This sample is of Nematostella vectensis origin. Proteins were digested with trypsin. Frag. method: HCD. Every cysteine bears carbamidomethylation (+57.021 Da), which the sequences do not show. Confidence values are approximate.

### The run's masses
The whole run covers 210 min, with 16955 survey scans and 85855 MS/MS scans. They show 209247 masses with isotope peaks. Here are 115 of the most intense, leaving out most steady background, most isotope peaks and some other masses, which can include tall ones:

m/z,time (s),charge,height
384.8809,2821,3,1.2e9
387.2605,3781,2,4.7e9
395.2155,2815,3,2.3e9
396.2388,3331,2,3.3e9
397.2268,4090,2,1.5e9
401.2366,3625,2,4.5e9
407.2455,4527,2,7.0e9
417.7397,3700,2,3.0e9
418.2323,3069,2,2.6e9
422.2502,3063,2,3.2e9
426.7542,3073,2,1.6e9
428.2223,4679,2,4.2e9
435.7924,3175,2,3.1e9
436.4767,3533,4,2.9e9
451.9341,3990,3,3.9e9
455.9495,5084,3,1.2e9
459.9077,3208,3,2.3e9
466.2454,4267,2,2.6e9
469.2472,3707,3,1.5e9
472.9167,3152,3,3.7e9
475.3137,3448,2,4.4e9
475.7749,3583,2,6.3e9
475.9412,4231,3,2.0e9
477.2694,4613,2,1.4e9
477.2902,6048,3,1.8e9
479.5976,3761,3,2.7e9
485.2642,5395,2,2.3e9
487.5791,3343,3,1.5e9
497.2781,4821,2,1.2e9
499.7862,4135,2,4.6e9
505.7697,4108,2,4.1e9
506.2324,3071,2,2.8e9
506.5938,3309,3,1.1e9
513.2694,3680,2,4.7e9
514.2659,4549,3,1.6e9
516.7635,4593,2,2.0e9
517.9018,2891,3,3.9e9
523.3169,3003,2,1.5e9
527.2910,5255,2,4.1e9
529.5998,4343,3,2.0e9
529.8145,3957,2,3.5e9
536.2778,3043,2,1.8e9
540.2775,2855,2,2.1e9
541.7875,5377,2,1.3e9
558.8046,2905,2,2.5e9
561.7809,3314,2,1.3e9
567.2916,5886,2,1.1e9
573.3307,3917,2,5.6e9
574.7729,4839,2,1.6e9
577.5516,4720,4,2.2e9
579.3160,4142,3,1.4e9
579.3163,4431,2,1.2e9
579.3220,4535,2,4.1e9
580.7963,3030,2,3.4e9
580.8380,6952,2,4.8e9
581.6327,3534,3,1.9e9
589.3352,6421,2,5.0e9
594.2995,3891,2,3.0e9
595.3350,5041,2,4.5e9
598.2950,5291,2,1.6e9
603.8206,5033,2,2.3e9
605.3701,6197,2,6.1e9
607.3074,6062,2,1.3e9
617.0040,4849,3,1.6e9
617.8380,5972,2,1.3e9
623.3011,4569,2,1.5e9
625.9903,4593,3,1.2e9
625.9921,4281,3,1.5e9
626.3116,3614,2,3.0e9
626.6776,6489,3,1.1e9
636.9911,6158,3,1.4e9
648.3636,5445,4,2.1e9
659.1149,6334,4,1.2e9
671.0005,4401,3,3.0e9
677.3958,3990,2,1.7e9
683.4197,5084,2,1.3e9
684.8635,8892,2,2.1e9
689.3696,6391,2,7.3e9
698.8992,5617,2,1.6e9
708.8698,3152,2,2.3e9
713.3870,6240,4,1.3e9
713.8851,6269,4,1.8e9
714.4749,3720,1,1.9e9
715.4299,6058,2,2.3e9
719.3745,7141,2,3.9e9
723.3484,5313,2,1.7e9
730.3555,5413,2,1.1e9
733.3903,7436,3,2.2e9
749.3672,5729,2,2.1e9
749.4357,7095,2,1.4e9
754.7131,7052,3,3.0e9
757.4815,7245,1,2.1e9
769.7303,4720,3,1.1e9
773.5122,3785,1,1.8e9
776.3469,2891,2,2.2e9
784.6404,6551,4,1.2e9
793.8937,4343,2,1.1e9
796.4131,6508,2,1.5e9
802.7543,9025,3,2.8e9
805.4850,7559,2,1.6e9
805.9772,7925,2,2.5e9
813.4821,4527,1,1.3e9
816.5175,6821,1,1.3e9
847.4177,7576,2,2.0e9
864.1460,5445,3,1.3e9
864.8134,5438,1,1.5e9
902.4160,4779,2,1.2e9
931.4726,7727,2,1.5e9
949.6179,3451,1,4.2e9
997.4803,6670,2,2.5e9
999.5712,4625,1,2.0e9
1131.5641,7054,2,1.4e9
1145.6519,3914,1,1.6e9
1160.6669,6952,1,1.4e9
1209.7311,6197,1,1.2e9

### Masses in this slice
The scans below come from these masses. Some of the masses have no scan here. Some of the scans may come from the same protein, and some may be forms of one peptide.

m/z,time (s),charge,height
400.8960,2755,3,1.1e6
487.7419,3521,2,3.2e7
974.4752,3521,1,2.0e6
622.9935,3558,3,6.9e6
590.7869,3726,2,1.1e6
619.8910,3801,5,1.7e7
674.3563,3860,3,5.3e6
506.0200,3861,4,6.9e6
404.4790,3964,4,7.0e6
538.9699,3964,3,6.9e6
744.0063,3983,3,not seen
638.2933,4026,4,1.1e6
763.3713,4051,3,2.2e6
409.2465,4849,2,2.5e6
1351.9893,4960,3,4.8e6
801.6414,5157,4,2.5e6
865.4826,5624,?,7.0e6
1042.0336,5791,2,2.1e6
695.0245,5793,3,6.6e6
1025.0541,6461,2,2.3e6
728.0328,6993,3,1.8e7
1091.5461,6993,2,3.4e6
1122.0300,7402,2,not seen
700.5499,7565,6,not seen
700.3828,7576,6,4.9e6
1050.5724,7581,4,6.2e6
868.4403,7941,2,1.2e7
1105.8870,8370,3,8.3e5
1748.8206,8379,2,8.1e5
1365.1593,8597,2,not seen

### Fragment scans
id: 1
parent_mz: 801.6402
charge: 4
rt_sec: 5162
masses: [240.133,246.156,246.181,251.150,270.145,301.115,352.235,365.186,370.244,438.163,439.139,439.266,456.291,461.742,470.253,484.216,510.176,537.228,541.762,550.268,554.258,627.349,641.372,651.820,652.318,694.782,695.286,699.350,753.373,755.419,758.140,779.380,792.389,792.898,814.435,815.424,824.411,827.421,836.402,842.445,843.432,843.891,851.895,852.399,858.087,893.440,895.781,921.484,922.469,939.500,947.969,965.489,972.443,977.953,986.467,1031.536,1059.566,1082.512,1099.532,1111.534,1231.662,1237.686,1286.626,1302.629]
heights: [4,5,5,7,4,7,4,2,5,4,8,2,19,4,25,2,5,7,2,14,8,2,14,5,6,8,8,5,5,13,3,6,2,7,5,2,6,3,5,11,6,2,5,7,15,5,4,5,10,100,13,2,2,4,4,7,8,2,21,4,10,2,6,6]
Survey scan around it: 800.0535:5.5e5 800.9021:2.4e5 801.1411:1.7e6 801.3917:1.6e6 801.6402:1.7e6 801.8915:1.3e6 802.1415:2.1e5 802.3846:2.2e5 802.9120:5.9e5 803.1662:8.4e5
Fragment ions: y2 +AR = 246.156; y4 +PI = 456.291; y6 +GQ = 641.372; y7 +N = 755.419; y8 +S = 842.445; y9 +P = 939.500; y9 2+ = 470.253; y10 +C = 1099.532; y10 2+ = 550.268; b3 +ADN = 301.115; b6 +PGV = 554.258; b17 2+ = 851.895; y4-NH3 = 439.266; y9-H2O = 921.484; y9-NH3 = 922.469; y9-NH3 2+ = 461.742; y10-NH3 = 1082.512; y10-NH3 2+ = 541.762; b5-NH3 = 438.163; b6-NH3 = 537.228; b20-H2O 2+ = 986.467; internal PSNGQ = 484.216; b17 2+ iso1 = 852.399
Candidate: ADNPGVYNGTWGGKGEVVTSICPSNGQPIAR via the M+2 peak [80%]; ADNPGVYN[Deamidated]GTWGGKGEVVTSICPSNGQPIAR via the M+1 peak [10%]
The extra dalton could be deamidation or an isotope peak.
From: aldehyde dehydrogenase (NAD(+)) (NEMVEDRAFT_v1g175287, A7SXC6)

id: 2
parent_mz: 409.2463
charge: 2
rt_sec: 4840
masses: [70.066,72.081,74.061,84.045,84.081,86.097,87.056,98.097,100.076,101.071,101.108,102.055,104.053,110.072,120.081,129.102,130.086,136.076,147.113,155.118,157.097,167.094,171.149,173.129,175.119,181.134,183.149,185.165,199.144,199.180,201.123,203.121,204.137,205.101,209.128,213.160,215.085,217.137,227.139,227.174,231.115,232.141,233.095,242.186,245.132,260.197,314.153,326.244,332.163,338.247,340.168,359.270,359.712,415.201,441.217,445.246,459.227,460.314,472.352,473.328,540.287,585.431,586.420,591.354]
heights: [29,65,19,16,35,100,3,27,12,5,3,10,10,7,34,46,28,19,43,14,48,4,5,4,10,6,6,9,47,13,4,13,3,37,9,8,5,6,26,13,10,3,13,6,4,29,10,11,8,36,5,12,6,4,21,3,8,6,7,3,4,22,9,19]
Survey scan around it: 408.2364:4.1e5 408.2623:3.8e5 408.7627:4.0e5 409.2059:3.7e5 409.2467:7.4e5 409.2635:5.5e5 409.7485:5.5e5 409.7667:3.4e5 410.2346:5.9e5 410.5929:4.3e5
Fragment ions: y1 +K = 147.113; y2 +L = 260.197; y6 2+ = 359.712; b2 +VI = 213.160; b4 +MD = 459.227; y1-H2O = 129.102; y1-NH3 = 130.086; y2-H2O = 242.186; b4-H2O = 441.217; b5-H2O = 540.287; a2 = 185.165; V immonium = 72.081; K-NH3 immonium = 84.081; L/I immonium = 86.097; K immonium = 101.108; M immonium = 104.053
Candidate: VIMDVLK [70%]
From: Uncharacterized protein (NEMVEDRAFT_v1g241067, A7RVY0), if the peptide is right

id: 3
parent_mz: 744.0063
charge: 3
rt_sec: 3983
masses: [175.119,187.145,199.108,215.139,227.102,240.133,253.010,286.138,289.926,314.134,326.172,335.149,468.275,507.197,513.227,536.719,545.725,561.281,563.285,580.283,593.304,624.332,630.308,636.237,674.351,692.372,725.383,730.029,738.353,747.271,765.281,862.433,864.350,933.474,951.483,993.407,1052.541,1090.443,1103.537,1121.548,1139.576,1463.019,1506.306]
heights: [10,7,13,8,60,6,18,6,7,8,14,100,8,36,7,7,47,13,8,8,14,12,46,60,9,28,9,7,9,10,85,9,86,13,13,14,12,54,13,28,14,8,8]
Fragment ions: y1 +R = 175.119; y2 +C = 335.149; y4 +GD = 507.197; y5 +E = 636.237; y6 +E = 765.281; y7 +V = 864.350; y9 +PE = 1090.443; y9 2+ = 545.725; b3 +IGD = 286.138; b6 +LGH = 593.304; b7 +V = 692.372; b10 +TSA = 951.483; b11 +T = 1052.541; b12 +S = 1139.576; y6-H2O = 747.271; y9-H2O 2+ = 536.719; b9-H2O = 862.433; b10-H2O = 933.474; b12-H2O = 1121.548; b12-H2O 2+ = 561.281; internal PE-CO = 199.108; internal PE = 227.102; internal SPE = 314.134; internal PEV = 326.172
Candidate: IGDLGHVTSATSPEVEEGDCR via the M+1 peak [99%]
From: non-specific protein-tyrosine kinase (NEMVEDRAFT_v1g97030, A7RXU7)

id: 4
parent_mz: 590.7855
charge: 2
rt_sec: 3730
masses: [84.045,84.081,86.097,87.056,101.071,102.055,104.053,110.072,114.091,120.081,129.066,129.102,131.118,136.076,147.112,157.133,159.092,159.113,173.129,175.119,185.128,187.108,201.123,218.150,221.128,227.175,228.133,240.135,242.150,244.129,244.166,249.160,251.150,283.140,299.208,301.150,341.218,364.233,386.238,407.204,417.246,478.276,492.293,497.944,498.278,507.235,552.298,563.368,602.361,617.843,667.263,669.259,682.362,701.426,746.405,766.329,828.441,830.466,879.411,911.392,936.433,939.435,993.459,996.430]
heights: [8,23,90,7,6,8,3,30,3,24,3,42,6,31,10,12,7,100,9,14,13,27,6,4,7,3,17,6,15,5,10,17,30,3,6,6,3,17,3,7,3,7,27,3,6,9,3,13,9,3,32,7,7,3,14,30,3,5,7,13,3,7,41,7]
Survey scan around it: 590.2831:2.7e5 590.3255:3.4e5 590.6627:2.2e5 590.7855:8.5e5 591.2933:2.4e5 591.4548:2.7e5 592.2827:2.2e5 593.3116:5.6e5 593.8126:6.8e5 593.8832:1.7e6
Fragment ions: y1 +R = 175.119; y4 +SMN = 507.235; y5 +C = 667.263; y6 +V = 766.329; y7 +L = 879.411; y8 +G = 936.433; y9 +G = 993.459; b2 +SV = 187.108; b3 +G = 244.129; b4 +G = 301.150; b4-H2O = 283.140; a2 = 159.113; internal GGL = 228.133; L/I immonium = 86.097; N immonium = 87.056; M immonium = 104.053
Candidate: SVGGLVCSMNR via the M+1 peak [99%]
From: Piwi2 (A0A286RTI8)

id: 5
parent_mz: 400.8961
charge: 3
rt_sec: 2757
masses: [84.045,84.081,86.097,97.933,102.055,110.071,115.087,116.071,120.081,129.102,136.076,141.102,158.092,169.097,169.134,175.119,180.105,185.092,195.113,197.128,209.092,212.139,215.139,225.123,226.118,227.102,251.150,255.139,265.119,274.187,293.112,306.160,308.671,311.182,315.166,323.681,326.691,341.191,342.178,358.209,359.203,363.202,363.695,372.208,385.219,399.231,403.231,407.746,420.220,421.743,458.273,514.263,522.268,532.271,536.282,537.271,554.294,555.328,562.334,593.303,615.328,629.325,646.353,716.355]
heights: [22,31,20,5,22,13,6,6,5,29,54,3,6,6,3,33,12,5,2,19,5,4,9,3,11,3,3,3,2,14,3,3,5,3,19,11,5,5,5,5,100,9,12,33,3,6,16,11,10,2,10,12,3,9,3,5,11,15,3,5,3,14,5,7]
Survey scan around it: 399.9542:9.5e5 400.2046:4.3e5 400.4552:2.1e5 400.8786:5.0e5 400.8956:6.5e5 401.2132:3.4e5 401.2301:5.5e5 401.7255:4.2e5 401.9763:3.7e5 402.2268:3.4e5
Fragment ions: y1 +R = 175.119; y3 +PS = 359.203; y3 2+ = 180.105; y4 +V = 458.273; y5 +P = 555.328; y6 2+ +P = 326.691; b2 2+ +KK = 129.102; b5 +YEP = 646.353; b5 2+ = 323.681; b6 2+ +P = 372.208; b7 2+ +V = 421.743; y1-NH3 = 158.092; y3-H2O = 341.191; y3-NH3 = 342.178; b3-NH3 = 403.231; b4-NH3 = 532.271; b5-NH3 = 629.325; b5-NH3 2+ = 315.166; b6-H2O 2+ = 363.202; b6-NH3 2+ = 363.695; internal PV-CO = 169.134; internal PS = 185.092; internal PP = 195.113; internal PV = 197.128; internal EP-H2O = 209.092; internal EP = 227.102; internal YE-CO = 265.119; internal YE = 293.112; E-H2O immonium = 84.045; K-NH3 immonium = 84.081; E immonium = 102.055; Y immonium = 136.076
Candidate: KKYEPPVPSR [99%]
From: 26S proteasome regulatory subunit 4 (NEMVEDRAFT_v1g176351, A7T284)

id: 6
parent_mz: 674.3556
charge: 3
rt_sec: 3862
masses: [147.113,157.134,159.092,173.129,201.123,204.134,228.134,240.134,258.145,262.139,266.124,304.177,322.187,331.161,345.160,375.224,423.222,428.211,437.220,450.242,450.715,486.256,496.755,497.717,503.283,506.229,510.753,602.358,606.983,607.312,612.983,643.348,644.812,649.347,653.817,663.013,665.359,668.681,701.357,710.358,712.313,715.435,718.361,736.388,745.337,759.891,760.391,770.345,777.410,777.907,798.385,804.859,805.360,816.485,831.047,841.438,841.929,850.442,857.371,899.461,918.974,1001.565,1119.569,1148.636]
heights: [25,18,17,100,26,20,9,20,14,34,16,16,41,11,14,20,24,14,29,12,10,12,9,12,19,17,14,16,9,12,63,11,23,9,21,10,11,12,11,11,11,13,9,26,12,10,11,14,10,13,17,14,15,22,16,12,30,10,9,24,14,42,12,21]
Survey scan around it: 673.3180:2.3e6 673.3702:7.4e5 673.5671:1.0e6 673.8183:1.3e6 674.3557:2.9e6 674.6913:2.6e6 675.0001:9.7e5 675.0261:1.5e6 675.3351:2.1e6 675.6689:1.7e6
Fragment ions: y1 +K = 147.113; y2 +D = 262.139; y3 +L = 375.224; y4 +Q = 503.283; y5 +V = 602.358; y6 +L = 715.435; y7 +T = 816.485; y9 +GQ = 1001.565; y10 +F = 1148.636; y11 2+ +H = 643.348; y15 2+ = 850.442; y16 2+ +H = 918.974; y16 3+ = 612.983; b3 +ALH = 322.187; b4 +Q = 450.242; b6 +QA = 649.347; b8 2+ +SH = 437.220; b9 2+ +F = 510.753; b12 2+ +GQT = 653.817; b13 2+ +L = 710.358; b14 2+ +V = 759.891; y4-NH3 = 486.256; y14-H2O 2+ = 777.410; y14-NH3 2+ = 777.907; y15-H2O 2+ = 841.438; y15-NH3 2+ = 841.929; b3-H2O = 304.177; b7-H2O = 718.361; b8-H2O 2+ = 428.211; b12-H2O 2+ = 644.812; b13-H2O 2+ = 701.357; a2 = 157.134; prec-NH3 3+ = 668.681; internal VQ = 228.134; internal HQ = 266.124; b14 2+ iso1 = 760.391
Candidate: ALHQQASHFGQTLVQLDK [99%]
From: Dynactin subunit 2 (NEMVEDRAFT_v1g242304, A7S251)

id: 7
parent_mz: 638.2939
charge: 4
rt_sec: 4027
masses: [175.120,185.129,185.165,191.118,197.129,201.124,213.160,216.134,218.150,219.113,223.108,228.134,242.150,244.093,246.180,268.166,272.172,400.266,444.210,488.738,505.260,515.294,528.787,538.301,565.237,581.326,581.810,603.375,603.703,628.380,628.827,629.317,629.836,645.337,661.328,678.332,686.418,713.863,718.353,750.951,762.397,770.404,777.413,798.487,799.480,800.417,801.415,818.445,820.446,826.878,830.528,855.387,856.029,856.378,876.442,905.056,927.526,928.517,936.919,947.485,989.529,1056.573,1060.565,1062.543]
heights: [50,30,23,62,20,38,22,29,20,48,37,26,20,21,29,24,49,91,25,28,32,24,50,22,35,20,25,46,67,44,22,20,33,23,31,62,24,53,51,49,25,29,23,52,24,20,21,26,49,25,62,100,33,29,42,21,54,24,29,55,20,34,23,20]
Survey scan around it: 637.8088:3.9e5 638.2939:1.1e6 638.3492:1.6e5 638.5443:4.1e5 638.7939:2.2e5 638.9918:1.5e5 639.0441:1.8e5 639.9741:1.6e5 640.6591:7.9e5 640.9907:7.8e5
Fragment ions: y4 = 505.260; y11 2+ = 661.328; y12 2+ +N = 718.353; y14 2+ +GC = 826.878; y15 2+ +G = 855.387; y16 2+ +Y = 936.919; b4 = 565.237; b5 +I = 678.332
Candidate: CKEFIYGGCNGNLNRFDTQEK [90%]
From: BPTI/Kunitz inhibitor domain-containing protein (NEMVEDRAFT_v1g102600, A7S322)

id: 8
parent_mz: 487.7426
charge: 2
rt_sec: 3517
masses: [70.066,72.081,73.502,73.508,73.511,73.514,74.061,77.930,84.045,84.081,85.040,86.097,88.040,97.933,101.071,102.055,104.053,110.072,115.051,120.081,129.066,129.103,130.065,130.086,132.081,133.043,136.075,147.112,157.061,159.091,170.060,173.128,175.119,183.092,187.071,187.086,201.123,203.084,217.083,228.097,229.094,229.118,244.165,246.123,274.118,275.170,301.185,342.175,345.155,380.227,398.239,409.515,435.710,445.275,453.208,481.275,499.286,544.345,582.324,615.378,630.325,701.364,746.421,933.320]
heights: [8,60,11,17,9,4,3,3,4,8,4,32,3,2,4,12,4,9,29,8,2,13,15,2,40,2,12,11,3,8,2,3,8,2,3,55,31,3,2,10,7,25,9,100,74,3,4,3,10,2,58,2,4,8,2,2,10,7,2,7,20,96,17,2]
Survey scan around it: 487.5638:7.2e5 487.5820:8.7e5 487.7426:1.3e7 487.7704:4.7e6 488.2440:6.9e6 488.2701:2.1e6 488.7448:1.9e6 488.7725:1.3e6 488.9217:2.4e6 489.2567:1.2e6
Fragment ions: y1 +K = 147.112; y2 +P = 244.165; y3 +G = 301.185; y4 +P = 398.239; y5 +T = 499.286; y6 +M = 630.325; y7 +A = 701.364; b2 +SW = 274.118; b3 +A = 345.155; y1-H2O = 129.103; y1-NH3 = 130.086; y4-H2O = 380.227; y5-H2O = 481.275; y8-NH3 2+ = 435.710; a2 = 246.123; internal AM = 203.084; P immonium = 70.066; T immonium = 74.061; K-NH3 immonium = 84.081; M immonium = 104.053; W immonium = 159.091
Candidate: SWAMTPGPK [99%]
From: aldehyde dehydrogenase (NAD(+)) (NEMVEDRAFT_v1g175287, A7SXC6)

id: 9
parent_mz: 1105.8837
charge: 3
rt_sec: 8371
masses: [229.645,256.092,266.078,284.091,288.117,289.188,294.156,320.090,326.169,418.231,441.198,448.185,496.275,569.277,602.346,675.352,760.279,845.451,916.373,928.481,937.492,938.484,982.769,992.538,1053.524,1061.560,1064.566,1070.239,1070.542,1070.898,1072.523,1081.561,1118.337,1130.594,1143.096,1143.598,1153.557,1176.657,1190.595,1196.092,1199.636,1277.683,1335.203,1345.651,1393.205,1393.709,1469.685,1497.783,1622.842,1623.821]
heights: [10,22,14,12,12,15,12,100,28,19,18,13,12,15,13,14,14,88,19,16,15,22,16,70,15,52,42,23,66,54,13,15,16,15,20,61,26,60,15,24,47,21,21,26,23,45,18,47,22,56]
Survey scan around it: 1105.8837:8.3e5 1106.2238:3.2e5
Fragment ions: y3 +AAK = 289.188; y4 +E = 418.231; y6 +AI = 602.346; y9 +YLN = 992.538; y11 +AI = 1176.657; y20 2+ = 1061.560; y21 2+ +Y = 1143.096; y22 2+ +I = 1199.636; y24 2+ +GV = 1277.683; y25 2+ +D = 1335.203; y28 2+ +PLD = 1497.783; b3 +M[Oxidation]GD = 320.090; b7 = 760.279; b9 +GV = 916.373; b3-CH4SO = 256.092; internal DPL = 326.169; internal DPLD = 441.198; y21 2+ iso1 = 1143.598
Candidate: M[Oxidation]GDPLDDGVIYGPLHNEQAVAIYLNAIEAAK via the M+2 peak [90%]
From: aldehyde dehydrogenase (NAD(+)) (NEMVEDRAFT_v1g175287, A7SXC6)

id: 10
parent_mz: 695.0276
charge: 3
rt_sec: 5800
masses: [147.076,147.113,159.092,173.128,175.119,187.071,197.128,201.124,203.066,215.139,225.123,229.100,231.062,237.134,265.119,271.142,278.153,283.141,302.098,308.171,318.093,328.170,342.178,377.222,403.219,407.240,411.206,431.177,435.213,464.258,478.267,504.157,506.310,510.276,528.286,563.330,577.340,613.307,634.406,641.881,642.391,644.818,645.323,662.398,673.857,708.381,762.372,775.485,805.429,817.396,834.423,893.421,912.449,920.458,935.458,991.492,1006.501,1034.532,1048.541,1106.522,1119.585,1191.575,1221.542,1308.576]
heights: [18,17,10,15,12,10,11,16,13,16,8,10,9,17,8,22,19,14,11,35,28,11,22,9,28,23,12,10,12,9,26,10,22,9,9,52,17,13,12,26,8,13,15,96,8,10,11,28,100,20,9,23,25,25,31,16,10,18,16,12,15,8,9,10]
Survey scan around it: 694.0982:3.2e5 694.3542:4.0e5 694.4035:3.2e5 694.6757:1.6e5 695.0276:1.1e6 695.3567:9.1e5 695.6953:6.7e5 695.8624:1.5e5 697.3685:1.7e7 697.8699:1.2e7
Fragment ions: y1 +K = 147.113; y2 +M = 278.153; y3 +V = 377.222; y4 +T = 478.267; y5 +V = 577.340; y6 +M = 708.381; y7 +P = 805.429; y7 2+ = 403.219; y8 +D = 920.458; y9 +A = 991.492; y10 +D = 1106.522; y11 +D = 1221.542; y12 +S = 1308.576; b2 +VH = 237.134; b3 +A = 308.171; b4 +V = 407.240; b5 +V = 506.310; b6 +G = 563.330; b7 +V = 662.398; b8 +L = 775.485; a7 = 634.406; internal LS-CO = 173.128; internal DA = 187.071; internal LS = 201.124; internal SD = 203.066; internal PM = 229.100; internal DD = 231.062; internal DDA = 302.098; internal SDD = 318.093; internal PMV = 328.170; internal LSDD = 431.177; internal PMVTV = 528.286
Candidate: VHAVVGVLSDDADPMVTVMK [90%]
From: 26S proteasome regulatory subunit 4 (NEMVEDRAFT_v1g176351, A7T284)

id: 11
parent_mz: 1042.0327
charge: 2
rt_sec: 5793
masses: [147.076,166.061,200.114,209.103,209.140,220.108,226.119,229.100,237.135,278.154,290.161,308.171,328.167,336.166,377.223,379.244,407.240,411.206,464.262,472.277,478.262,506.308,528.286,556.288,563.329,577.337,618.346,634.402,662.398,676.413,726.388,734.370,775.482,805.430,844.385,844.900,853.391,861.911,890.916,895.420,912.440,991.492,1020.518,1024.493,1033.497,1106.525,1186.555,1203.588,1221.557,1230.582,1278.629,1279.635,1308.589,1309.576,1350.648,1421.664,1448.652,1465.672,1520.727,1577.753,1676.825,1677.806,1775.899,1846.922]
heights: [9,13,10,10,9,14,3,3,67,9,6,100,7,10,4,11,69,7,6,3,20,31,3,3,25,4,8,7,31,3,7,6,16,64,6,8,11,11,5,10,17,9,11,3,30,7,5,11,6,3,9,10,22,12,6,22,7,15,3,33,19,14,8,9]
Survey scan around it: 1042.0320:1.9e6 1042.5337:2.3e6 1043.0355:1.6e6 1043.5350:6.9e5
The same neutral mass as scan 10, in a different charge state and at about the same time. Shared peaks include scan 10's y3, y4, y5, y7, y9, y10, y11 and y12.
Fragment ions: y2 +MK = 278.154; y3 +V = 377.223; y4 +T = 478.262; y5 +V = 577.337; y7 +PM = 805.430; y9 +AD = 991.492; y10 +D = 1106.525; y11 +D = 1221.557; y12 +S = 1308.589; y13 +L = 1421.664; y14 +V = 1520.727; y15 +G = 1577.753; y16 +V = 1676.825; y17 +V = 1775.899; y18 +A = 1846.922; b2 +VH = 237.135; b3 +A = 308.171; b4 +V = 407.240; b5 +V = 506.308; b6 +G = 563.329; b7 +V = 662.398; b8 +L = 775.482; b13 = 1278.629; b3-H2O = 290.161; a2 = 209.140; a4 = 379.244; a7 = 634.402; internal HA = 209.103; internal PM = 229.100; internal PMV = 328.167; internal PMVTV = 528.286; b13 iso1 = 1279.635
Candidate: VHAVVGVLSDDADPMVTVMK [99%]
From: 26S proteasome regulatory subunit 4 (NEMVEDRAFT_v1g176351, A7T284)

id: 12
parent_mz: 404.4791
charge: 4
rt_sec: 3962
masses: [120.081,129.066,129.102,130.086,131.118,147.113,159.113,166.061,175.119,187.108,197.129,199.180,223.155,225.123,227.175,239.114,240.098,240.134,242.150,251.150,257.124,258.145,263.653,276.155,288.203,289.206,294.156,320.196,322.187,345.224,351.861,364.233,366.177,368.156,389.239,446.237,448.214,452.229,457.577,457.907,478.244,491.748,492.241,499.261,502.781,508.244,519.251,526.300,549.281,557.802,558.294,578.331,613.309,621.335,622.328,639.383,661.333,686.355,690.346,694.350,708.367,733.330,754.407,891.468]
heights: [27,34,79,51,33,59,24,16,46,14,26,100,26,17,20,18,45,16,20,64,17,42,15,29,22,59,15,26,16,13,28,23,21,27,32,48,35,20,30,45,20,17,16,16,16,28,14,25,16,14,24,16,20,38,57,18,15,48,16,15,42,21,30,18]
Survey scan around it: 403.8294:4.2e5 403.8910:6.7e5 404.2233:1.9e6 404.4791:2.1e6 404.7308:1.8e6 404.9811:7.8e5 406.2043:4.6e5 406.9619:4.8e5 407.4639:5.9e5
Fragment ions: y1 +K = 147.113; y2 +E = 276.155; y3 +L = 389.239; y4 +H = 526.300; y4 2+ = 263.653; y5 +L = 639.383; y5 2+ = 320.196; y6 +D = 754.407; y7 +H = 891.468; y7 2+ = 446.237; y8 2+ +L = 502.781; b2 +IL = 227.175; y1-H2O = 129.102; y1-NH3 = 130.086; y2-H2O = 258.145; y9-H2O 2+ = 557.802; y9-NH3 2+ = 558.294; y10-NH3 2+ = 622.328; y11-NH3 2+ = 686.355; a2 = 199.180; internal LHL = 364.233; internal LHD = 366.177
Candidate: ILQQQLHDLHLEK [99%]
From: Dynactin subunit 2 (NEMVEDRAFT_v1g242304, A7S251)

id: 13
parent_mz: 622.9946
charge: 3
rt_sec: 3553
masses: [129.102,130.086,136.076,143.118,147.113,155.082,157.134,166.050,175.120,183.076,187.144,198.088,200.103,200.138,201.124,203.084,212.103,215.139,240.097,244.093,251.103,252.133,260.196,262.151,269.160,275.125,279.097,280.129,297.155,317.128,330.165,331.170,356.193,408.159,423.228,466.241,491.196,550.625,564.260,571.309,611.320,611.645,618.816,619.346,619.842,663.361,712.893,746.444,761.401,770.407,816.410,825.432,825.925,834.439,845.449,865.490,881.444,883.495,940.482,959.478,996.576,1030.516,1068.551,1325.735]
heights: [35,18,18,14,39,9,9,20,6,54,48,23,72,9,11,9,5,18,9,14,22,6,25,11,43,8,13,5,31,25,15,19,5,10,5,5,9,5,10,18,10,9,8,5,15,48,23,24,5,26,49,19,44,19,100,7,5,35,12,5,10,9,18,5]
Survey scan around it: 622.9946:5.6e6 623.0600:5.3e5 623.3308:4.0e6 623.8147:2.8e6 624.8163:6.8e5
Fragment ions: y1 +K = 147.113; y2 +L = 260.196; y3 2+ +L = 187.144; y7 = 746.444; y8 +H = 883.495; y9 +L = 996.576; y11 2+ +NQ = 619.842; y12 +S = 1325.735; y12 2+ = 663.361; y13 2+ +V = 712.893; y14 2+ +D = 770.407; y15 2+ +Q = 834.439; b2 +AQ = 200.103; y1-H2O = 129.102; y1-NH3 = 130.086; y8-H2O = 865.490; y14-H2O 2+ = 761.401; y15-H2O 2+ = 825.432; y15-NH3 2+ = 825.925; b2-NH3 = 183.076; internal SL = 201.124; internal QD = 244.093; internal NQL = 356.193
Candidate: AQQDVSNQLHTQGSLLK [99%]
From: Dynactin subunit 2 (NEMVEDRAFT_v1g242304, A7S251)

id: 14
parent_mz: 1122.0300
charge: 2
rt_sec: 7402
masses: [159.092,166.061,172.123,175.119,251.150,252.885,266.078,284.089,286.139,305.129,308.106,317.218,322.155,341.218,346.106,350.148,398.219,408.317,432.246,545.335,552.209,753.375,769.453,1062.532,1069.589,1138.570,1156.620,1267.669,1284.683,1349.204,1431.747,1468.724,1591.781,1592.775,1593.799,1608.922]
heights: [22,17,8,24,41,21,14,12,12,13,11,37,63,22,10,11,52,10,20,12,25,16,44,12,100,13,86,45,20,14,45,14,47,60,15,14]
Fragment ions: y3 +GLK = 317.218; y4 +D = 432.246; y5 +I = 545.335; y10 = 1069.589; y11 +S = 1156.620; y12 +Q = 1284.683; y13 +F = 1431.747; y14 +C = 1591.781; b2 +WY = 350.148; b4 +SD = 552.209; y7-H2O = 769.453; a2 = 322.155; internal IDG = 286.139; internal CF = 308.106; W immonium = 159.092; y14 iso1 = 1592.775
Candidate: WYSDVCFQSPGQELIDGLK via the M+1 peak [99%]
From: Piwi2 (A0A286RTI8)

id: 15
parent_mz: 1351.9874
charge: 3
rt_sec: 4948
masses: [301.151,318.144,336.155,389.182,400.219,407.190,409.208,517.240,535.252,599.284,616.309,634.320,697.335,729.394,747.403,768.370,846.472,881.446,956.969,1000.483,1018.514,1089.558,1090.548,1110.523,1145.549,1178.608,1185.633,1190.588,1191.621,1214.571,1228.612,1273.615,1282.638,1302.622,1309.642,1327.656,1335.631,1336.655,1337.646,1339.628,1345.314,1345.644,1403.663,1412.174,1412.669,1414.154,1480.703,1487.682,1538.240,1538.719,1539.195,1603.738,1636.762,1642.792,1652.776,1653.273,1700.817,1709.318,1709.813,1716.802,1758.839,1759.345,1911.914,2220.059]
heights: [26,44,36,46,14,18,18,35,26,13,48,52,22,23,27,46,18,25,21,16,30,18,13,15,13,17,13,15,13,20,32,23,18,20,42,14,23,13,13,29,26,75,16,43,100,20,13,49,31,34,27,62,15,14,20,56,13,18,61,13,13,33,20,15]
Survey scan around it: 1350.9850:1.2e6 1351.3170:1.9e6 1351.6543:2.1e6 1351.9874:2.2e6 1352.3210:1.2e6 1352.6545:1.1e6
Fragment ions: no assignments
Candidate: no peptide assigned

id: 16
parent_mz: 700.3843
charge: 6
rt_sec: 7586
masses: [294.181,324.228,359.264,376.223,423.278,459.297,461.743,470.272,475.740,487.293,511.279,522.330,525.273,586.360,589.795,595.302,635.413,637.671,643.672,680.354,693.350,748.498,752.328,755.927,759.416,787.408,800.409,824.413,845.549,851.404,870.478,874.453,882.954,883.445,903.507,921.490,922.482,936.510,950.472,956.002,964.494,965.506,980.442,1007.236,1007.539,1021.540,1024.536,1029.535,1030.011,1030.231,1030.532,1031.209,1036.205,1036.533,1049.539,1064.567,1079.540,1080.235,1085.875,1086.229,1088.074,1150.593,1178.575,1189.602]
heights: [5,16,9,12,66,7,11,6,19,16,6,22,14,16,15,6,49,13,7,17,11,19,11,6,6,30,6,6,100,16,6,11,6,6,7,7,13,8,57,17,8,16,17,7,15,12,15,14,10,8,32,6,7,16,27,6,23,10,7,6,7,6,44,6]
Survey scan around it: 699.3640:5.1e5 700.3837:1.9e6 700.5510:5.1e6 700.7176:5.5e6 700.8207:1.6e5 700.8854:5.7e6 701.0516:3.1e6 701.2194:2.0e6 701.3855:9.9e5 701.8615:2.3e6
Fragment ions: y3 +VLK = 359.264; y4 +Y = 522.330; y5 +L = 635.413; y6 +I = 748.498; y7 +P = 845.549; y7 2+ = 423.278; y23 3+ = 870.478; y24 3+ +V = 903.507; y27 3+ +PTI = 1007.236; b4 = 470.272; b7 +PGY = 787.408; b8 +Y = 950.472; b8 2+ = 475.740; b9 +V = 1049.539; b9 2+ = 525.273; b10 +E = 1178.575; b10 2+ = 589.795; b28 3+ = 1036.205; b31 3+ +FVP = 1150.593; b17-H2O 2+ = 921.490; a7 = 759.416; a8 = 922.482; a9 = 1021.540; internal PIL = 324.228; internal LYV = 376.223; internal PILY = 487.293; internal PILYV = 586.360; b28 3+ iso1 = 1036.533
Candidate: VVDRPGYYVEPTIVTGLKHDAEIVHTESFVPILYVLK [90%]
From: aldehyde dehydrogenase (NAD(+)) (NEMVEDRAFT_v1g175287, A7SXC6)

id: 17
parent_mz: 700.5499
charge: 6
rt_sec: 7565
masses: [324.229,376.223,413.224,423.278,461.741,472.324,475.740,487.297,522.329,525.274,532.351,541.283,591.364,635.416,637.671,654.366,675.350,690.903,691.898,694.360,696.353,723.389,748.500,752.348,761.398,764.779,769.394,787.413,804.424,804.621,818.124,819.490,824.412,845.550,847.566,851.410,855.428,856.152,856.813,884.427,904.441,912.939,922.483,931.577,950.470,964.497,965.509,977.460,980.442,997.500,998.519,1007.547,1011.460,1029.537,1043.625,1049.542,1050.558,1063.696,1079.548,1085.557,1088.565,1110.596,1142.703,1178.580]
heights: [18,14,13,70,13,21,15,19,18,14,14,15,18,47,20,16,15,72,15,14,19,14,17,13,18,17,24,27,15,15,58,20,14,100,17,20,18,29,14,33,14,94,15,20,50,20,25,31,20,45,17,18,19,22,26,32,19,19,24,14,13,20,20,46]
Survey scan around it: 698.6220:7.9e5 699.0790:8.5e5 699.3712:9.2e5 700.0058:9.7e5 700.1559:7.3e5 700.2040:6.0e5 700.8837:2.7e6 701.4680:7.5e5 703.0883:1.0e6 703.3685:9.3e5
Fragment ions: y4 = 522.329; y5 +L = 635.416; y6 +I = 748.500; y7 +P = 845.550; y7 2+ = 423.278; b7 = 787.413; b8 +Y = 950.470; b8 2+ = 475.740; b9 +V = 1049.542; b9 2+ = 525.274; b10 +E = 1178.580; b7-H2O = 769.394; a8 = 922.483; internal PIL = 324.229; internal LYV = 376.223
Candidate: VVDRPGYYVEPTIVTGLKHDAEIVHTESFVPILYVLK via the M+1 peak [60%]
From: aldehyde dehydrogenase (NAD(+)) (NEMVEDRAFT_v1g175287, A7SXC6), if the peptide is right

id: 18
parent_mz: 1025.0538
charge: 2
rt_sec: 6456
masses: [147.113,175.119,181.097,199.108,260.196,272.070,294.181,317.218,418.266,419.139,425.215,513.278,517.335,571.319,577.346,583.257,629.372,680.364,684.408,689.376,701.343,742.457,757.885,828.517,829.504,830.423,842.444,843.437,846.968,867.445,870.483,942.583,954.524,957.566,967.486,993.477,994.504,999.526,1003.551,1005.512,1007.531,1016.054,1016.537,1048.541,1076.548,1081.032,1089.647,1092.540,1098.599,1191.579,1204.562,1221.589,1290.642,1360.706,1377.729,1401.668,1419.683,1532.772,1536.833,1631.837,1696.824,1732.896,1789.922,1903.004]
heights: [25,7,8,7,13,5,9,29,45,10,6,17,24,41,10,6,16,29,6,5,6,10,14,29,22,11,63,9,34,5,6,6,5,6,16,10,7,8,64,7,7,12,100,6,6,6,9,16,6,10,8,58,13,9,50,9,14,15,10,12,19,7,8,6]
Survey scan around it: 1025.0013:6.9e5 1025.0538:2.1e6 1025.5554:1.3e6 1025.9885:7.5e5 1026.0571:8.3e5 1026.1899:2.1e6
Fragment ions: y1 +K = 147.113; y2 +L = 260.196; y3 +G = 317.218; y4 +T = 418.266; y5 +V = 517.335; y8 +PTI = 828.517; y9 +E = 957.566; y14 = 1536.833; y15 2+ +R = 846.968; b4 = 513.278; b7 +PGY = 830.423; b8 +Y = 993.477; b9 +V = 1092.540; b10 +E = 1221.589; b12 +PT = 1419.683; b13 +I = 1532.772; b14 +V = 1631.837; b15 +T = 1732.896; b16 +G = 1789.922; b17 +L = 1903.004; b10-NH3 = 1204.562; b12-H2O = 1401.668; b12-H2O 2+ = 701.343; b13-H2O 2+ = 757.885; prec-H2O 2+ = 1016.054; prec-NH3 2+ = 1016.537; internal PT-H2O = 181.097; internal PT = 199.108
Candidate: [Carbamyl]-VVDRPGYYVEPTIVTGLK [35%]
From: aldehyde dehydrogenase (NAD(+)) (NEMVEDRAFT_v1g175287, A7SXC6), if the peptide is right

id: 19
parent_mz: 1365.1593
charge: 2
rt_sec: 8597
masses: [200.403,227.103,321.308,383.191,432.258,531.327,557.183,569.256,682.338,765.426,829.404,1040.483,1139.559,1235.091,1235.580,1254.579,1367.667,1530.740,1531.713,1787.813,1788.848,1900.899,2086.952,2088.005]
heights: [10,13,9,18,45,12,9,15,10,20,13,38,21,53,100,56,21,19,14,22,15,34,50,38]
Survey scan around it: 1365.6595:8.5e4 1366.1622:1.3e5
Fragment ions: y4 = 432.258; y5 +V = 531.327; y7 +YA = 765.426; y9 +CD = 1040.483; y10 +V = 1139.559; y11 +D = 1254.579; y12 +I = 1367.667; y13 +Y = 1530.740; y15 +QE = 1787.813; y16 +I = 1900.899; y18 +GE = 2086.952; y22 2+ = 1235.091; b8 = 829.404; internal PE = 227.103; internal PEGV = 383.191; internal PEGVGE = 569.256
Candidate: IFPEGVGEIQEYIDVCDYAVGLSR [99%]
From: aldehyde dehydrogenase (NAD(+)) (NEMVEDRAFT_v1g175287, A7SXC6)

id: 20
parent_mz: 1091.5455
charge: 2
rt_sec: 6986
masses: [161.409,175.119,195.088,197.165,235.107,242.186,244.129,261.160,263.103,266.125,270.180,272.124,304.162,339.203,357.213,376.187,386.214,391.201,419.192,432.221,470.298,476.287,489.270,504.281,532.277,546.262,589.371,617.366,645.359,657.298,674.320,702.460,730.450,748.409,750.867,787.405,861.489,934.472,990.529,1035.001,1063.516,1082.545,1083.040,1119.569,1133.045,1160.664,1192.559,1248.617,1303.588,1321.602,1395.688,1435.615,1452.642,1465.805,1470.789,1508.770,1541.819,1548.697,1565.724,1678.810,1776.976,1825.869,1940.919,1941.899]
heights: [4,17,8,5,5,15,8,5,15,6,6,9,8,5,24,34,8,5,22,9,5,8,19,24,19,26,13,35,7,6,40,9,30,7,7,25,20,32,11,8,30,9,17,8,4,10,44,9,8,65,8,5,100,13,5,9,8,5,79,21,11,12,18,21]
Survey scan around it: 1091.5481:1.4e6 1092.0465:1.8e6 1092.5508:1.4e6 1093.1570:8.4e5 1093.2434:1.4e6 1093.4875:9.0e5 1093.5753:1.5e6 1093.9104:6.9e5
Fragment ions: y1 +R = 175.119; y2 +E = 304.162; y3 +Q = 432.221; y4 +N = 546.262; y5 +Q = 674.320; y6 +I = 787.405; y7 +F = 934.472; y8 +E = 1063.516; y9 +E = 1192.559; y10 +E = 1321.602; y11 +M = 1452.642; y12 +L = 1565.724; y13 +L = 1678.810; y14 +F = 1825.869; y15 +D = 1940.919; y16 2+ +K = 1035.001; b2 +IK = 242.186; b3 +D = 357.213; b4 +F = 504.281; b5 +L = 617.366; b6 +L = 730.450; b7 +M = 861.489; b8 +E = 990.529; b9 +E = 1119.569; b10 +E = 1248.617; b11 +F = 1395.688; b12 +I = 1508.770; y5-NH3 = 657.298; y10-H2O = 1303.588; y11-NH3 = 1435.615; y12-NH3 = 1548.697; b3-H2O = 339.203; a4 = 476.287; a5 = 589.371; prec-H2O 2+ = 1082.545; prec-NH3 2+ = 1083.040; internal DF-CO = 235.107; internal KD = 244.129; internal FL = 261.160; internal DF = 263.103; internal DFL = 376.187; internal KDF = 391.201; internal DFLL = 489.270
Candidate: IKDFLLMEEEFIQNQER [99%]
From: 26S proteasome regulatory subunit 4 (NEMVEDRAFT_v1g176351, A7T284)

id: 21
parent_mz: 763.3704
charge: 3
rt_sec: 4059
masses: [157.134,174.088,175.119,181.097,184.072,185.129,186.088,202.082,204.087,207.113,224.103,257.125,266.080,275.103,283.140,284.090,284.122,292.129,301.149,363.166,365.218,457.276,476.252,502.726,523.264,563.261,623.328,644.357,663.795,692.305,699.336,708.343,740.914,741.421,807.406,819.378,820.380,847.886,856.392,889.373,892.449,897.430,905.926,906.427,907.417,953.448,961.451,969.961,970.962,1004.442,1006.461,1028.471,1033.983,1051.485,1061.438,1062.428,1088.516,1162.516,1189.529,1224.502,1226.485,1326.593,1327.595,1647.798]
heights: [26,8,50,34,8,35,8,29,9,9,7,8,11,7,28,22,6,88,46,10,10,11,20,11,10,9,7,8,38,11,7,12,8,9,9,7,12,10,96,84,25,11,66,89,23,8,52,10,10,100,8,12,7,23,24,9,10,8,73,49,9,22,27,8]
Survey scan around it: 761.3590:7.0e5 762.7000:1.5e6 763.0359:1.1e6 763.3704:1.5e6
Fragment ions: y1 +R = 175.119; y4 +LCD = 563.261; y5 +E = 692.305; y8 +PSQ = 1004.442; y8 2+ = 502.726; y10 +GQ = 1189.529; y11 +H = 1326.593; y11 2+ = 663.795; y15 2+ = 856.392; y16 2+ +V = 905.926; y17 2+ +Q = 969.961; y18 2+ +Y = 1051.485; b2 +LA = 185.129; b4 +YQ = 476.252; y7-H2O = 889.373; y14-NH3 2+ = 819.378; y15-NH3 2+ = 847.886; y16-NH3 2+ = 897.430; y17-NH3 2+ = 961.451; a2 = 157.134; internal GQ = 186.088; internal GQP = 283.140; internal YQ = 292.129; internal AYQ = 363.166; y16 2+ iso1 = 906.427; y11 iso1 = 1327.595
Candidate: LAYQVGQSIHGQPSQELCDR via the M+2 peak [99%]
From: Piwi2 (A0A286RTI8)

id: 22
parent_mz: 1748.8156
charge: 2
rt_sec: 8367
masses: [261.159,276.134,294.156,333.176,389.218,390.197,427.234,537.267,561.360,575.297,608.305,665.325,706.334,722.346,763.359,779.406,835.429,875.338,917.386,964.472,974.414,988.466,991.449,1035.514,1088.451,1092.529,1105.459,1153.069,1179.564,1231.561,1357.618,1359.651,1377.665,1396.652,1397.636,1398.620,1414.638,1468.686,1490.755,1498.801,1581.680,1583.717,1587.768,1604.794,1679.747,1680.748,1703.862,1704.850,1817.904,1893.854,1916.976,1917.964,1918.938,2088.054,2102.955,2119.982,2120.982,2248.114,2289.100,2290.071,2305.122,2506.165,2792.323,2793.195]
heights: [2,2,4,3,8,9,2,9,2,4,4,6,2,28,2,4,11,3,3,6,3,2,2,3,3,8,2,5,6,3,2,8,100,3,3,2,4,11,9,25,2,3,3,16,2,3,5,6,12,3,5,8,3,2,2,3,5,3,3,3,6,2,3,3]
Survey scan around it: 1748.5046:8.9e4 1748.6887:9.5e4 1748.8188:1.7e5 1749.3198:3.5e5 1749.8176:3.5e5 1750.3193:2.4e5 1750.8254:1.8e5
Fragment ions: y3 +GEK = 333.176; y4 +G = 390.197; y5 +F = 537.267; y6 +A = 608.305; y7 +G = 665.325; y8 +G = 722.346; y9 +I = 835.429; y10 +E = 964.472; y11 +A = 1035.514; y12 +G = 1092.529; y13 +S = 1179.564; y15 +PT = 1377.665; y16 +I = 1490.755; y17 +N = 1604.794; y18 +V = 1703.862; y19 +N = 1817.904; y20 +V = 1916.976; y26 = 2506.165; b2 +LF = 261.159; b3 +Q = 389.218; b4 +W = 575.297; b5 +M = 706.334; b6 +G = 763.359; b8 +PM = 991.449; b15 = 1679.747; b19 = 2119.982; y15-H2O = 1359.651; y17-NH3 = 1587.768; b8-NH3 = 974.414; b19-NH3 = 2102.955; internal FQ = 276.134; b15 iso1 = 1680.748; y20 iso1 = 1917.964; b19 iso1 = 2120.982
Candidate: LFQWMGPMGSDCGIVNVNIPTSGAEIGGAFGGEK [99%]
From: aldehyde dehydrogenase (NAD(+)) (NEMVEDRAFT_v1g175287, A7SXC6)

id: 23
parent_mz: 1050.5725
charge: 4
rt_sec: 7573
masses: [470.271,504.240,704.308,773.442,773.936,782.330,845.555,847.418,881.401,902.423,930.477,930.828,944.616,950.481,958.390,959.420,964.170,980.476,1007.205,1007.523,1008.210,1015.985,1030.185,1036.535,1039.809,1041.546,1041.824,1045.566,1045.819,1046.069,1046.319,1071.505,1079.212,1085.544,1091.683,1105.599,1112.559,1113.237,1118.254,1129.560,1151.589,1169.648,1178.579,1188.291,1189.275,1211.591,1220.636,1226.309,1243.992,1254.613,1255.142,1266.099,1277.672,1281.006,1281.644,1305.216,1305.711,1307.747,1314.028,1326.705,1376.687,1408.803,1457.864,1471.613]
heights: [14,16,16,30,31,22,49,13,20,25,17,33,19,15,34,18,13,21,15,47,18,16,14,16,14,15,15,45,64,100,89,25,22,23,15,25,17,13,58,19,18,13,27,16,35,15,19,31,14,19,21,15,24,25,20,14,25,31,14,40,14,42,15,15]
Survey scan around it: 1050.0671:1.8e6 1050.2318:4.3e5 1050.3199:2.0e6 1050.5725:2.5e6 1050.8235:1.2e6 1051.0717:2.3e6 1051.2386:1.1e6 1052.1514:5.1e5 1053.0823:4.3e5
Fragment ions: y7 = 845.555; y8 +V = 944.616; y9 +F = 1091.683; y11 +ES = 1307.747; y12 +T = 1408.803; y13 2+ +H = 773.442; y19 2+ = 1105.599; y20 2+ +K = 1169.648; y23 2+ +TGL = 1305.216; b4 = 470.271; b8 = 950.481; b10 +VE = 1178.579; b12 +PT = 1376.687; b22 2+ = 1220.636; b24 2+ +IV = 1326.705; b25 3+ +H = 930.477; b26 3+ +T = 964.170; b27 3+ +E = 1007.205; b30 3+ +SFV = 1118.254; b32 3+ +PI = 1188.291; prec-H2O 4+ = 1045.566; prec-NH3 4+ = 1045.819; prec-NH3 4+ iso1 = 1046.069; prec-NH3 4+ iso2 = 1046.319; y23 2+ iso1 = 1305.711
Candidate: VVDRPGYYVEPTIVTGLKHDAEIVHTESFVPILYVLK via the M+2 peak [90%]
From: aldehyde dehydrogenase (NAD(+)) (NEMVEDRAFT_v1g175287, A7SXC6)

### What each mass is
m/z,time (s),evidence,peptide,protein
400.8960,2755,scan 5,KKYEPPVPSR,26S proteasome regulatory subunit 4 (A7T284)
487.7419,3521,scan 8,SWAMTPGPK,aldehyde dehydrogenase (NAD(+)) (A7SXC6)
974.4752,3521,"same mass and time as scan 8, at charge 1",SWAMTPGPK,aldehyde dehydrogenase (NAD(+)) (A7SXC6)
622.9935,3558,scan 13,AQQDVSNQLHTQGSLLK,Dynactin subunit 2 (A7S251)
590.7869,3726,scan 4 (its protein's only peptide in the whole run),SVGGLVCSMNR via the M+1 peak,Piwi2 (A0A286RTI8) (rests on one peptide)
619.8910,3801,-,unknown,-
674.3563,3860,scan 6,ALHQQASHFGQTLVQLDK,Dynactin subunit 2 (A7S251)
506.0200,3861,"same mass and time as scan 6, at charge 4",ALHQQASHFGQTLVQLDK,Dynactin subunit 2 (A7S251)
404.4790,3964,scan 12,ILQQQLHDLHLEK,Dynactin subunit 2 (A7S251)
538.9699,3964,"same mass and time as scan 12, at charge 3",ILQQQLHDLHLEK,Dynactin subunit 2 (A7S251)
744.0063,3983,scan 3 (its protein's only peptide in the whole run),IGDLGHVTSATSPEVEEGDCR via the M+1 peak,non-specific protein-tyrosine kinase (A7RXU7) (rests on one peptide)
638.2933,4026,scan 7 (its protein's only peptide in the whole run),CKEFIYGGCNGNLNRFDTQEK,BPTI/Kunitz inhibitor domain-containing protein (A7S322) (rests on one peptide)
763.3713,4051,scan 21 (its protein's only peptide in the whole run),LAYQVGQSIHGQPSQELCDR via the M+2 peak,Piwi2 (A0A286RTI8) (rests on one peptide)
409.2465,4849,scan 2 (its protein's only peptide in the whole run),VIMDVLK (uncertain),"Uncharacterized protein (A7RVY0), if the peptide is right (rests on one peptide)"
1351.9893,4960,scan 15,unknown,-
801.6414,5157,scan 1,ADNPGVYNGTWGGKGEVVTSICPSNGQPIAR via the M+2 peak (uncertain),aldehyde dehydrogenase (NAD(+)) (A7SXC6)
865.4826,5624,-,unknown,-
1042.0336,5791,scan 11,VHAVVGVLSDDADPMVTVMK,26S proteasome regulatory subunit 4 (A7T284)
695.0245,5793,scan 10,VHAVVGVLSDDADPMVTVMK,26S proteasome regulatory subunit 4 (A7T284)
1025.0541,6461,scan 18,[Carbamyl]-VVDRPGYYVEPTIVTGLK (only a guess),"aldehyde dehydrogenase (NAD(+)) (A7SXC6), if the peptide is right"
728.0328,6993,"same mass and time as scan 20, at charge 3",IKDFLLMEEEFIQNQER,26S proteasome regulatory subunit 4 (A7T284)
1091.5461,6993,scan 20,IKDFLLMEEEFIQNQER,26S proteasome regulatory subunit 4 (A7T284)
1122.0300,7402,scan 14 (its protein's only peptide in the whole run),WYSDVCFQSPGQELIDGLK via the M+1 peak,Piwi2 (A0A286RTI8) (rests on one peptide)
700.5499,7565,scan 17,VVDRPGYYVEPTIVTGLKHDAEIVHTESFVPILYVLK via the M+1 peak (uncertain),"aldehyde dehydrogenase (NAD(+)) (A7SXC6), if the peptide is right"
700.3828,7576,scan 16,VVDRPGYYVEPTIVTGLKHDAEIVHTESFVPILYVLK,aldehyde dehydrogenase (NAD(+)) (A7SXC6)
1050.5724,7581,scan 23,VVDRPGYYVEPTIVTGLKHDAEIVHTESFVPILYVLK via the M+2 peak,aldehyde dehydrogenase (NAD(+)) (A7SXC6)
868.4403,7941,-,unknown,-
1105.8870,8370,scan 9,M[Oxidation]GDPLDDGVIYGPLHNEQAVAIYLNAIEAAK via the M+2 peak,aldehyde dehydrogenase (NAD(+)) (A7SXC6)
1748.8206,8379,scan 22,LFQWMGPMGSDCGIVNVNIPTSGAEIGGAFGGEK,aldehyde dehydrogenase (NAD(+)) (A7SXC6)
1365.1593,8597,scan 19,IFPEGVGEIQEYIDVCDYAVGLSR,aldehyde dehydrogenase (NAD(+)) (A7SXC6)

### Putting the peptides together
- Scans 1, 8, 9, 16, 19, 22 and 23: 6 peptides of aldehyde dehydrogenase (NAD(+)) (NEMVEDRAFT_v1g175287, A7SXC6). These scans cover residues 53-83, 105-113, 143-166, 366-396, 408-444 and 474-507 of its 546 residues. Scans 17 and 18 may belong here too.
- Scans 4, 14 and 21: 3 peptides of Piwi2 (A0A286RTI8). These scans cover residues 835-845, 850-868 and 1034-1053 of its 1057 residues.
- Scans 5, 10, 11 and 20: 3 peptides of 26S proteasome regulatory subunit 4 (NEMVEDRAFT_v1g176351, A7T284). These scans cover residues 24-33, 69-85 and 157-176 of its 295 residues.
- Scans 6, 12 and 13: 3 peptides of Dynactin subunit 2 (NEMVEDRAFT_v1g242304, A7S251). These scans cover residues 143-155 and 335-369 of its 403 residues.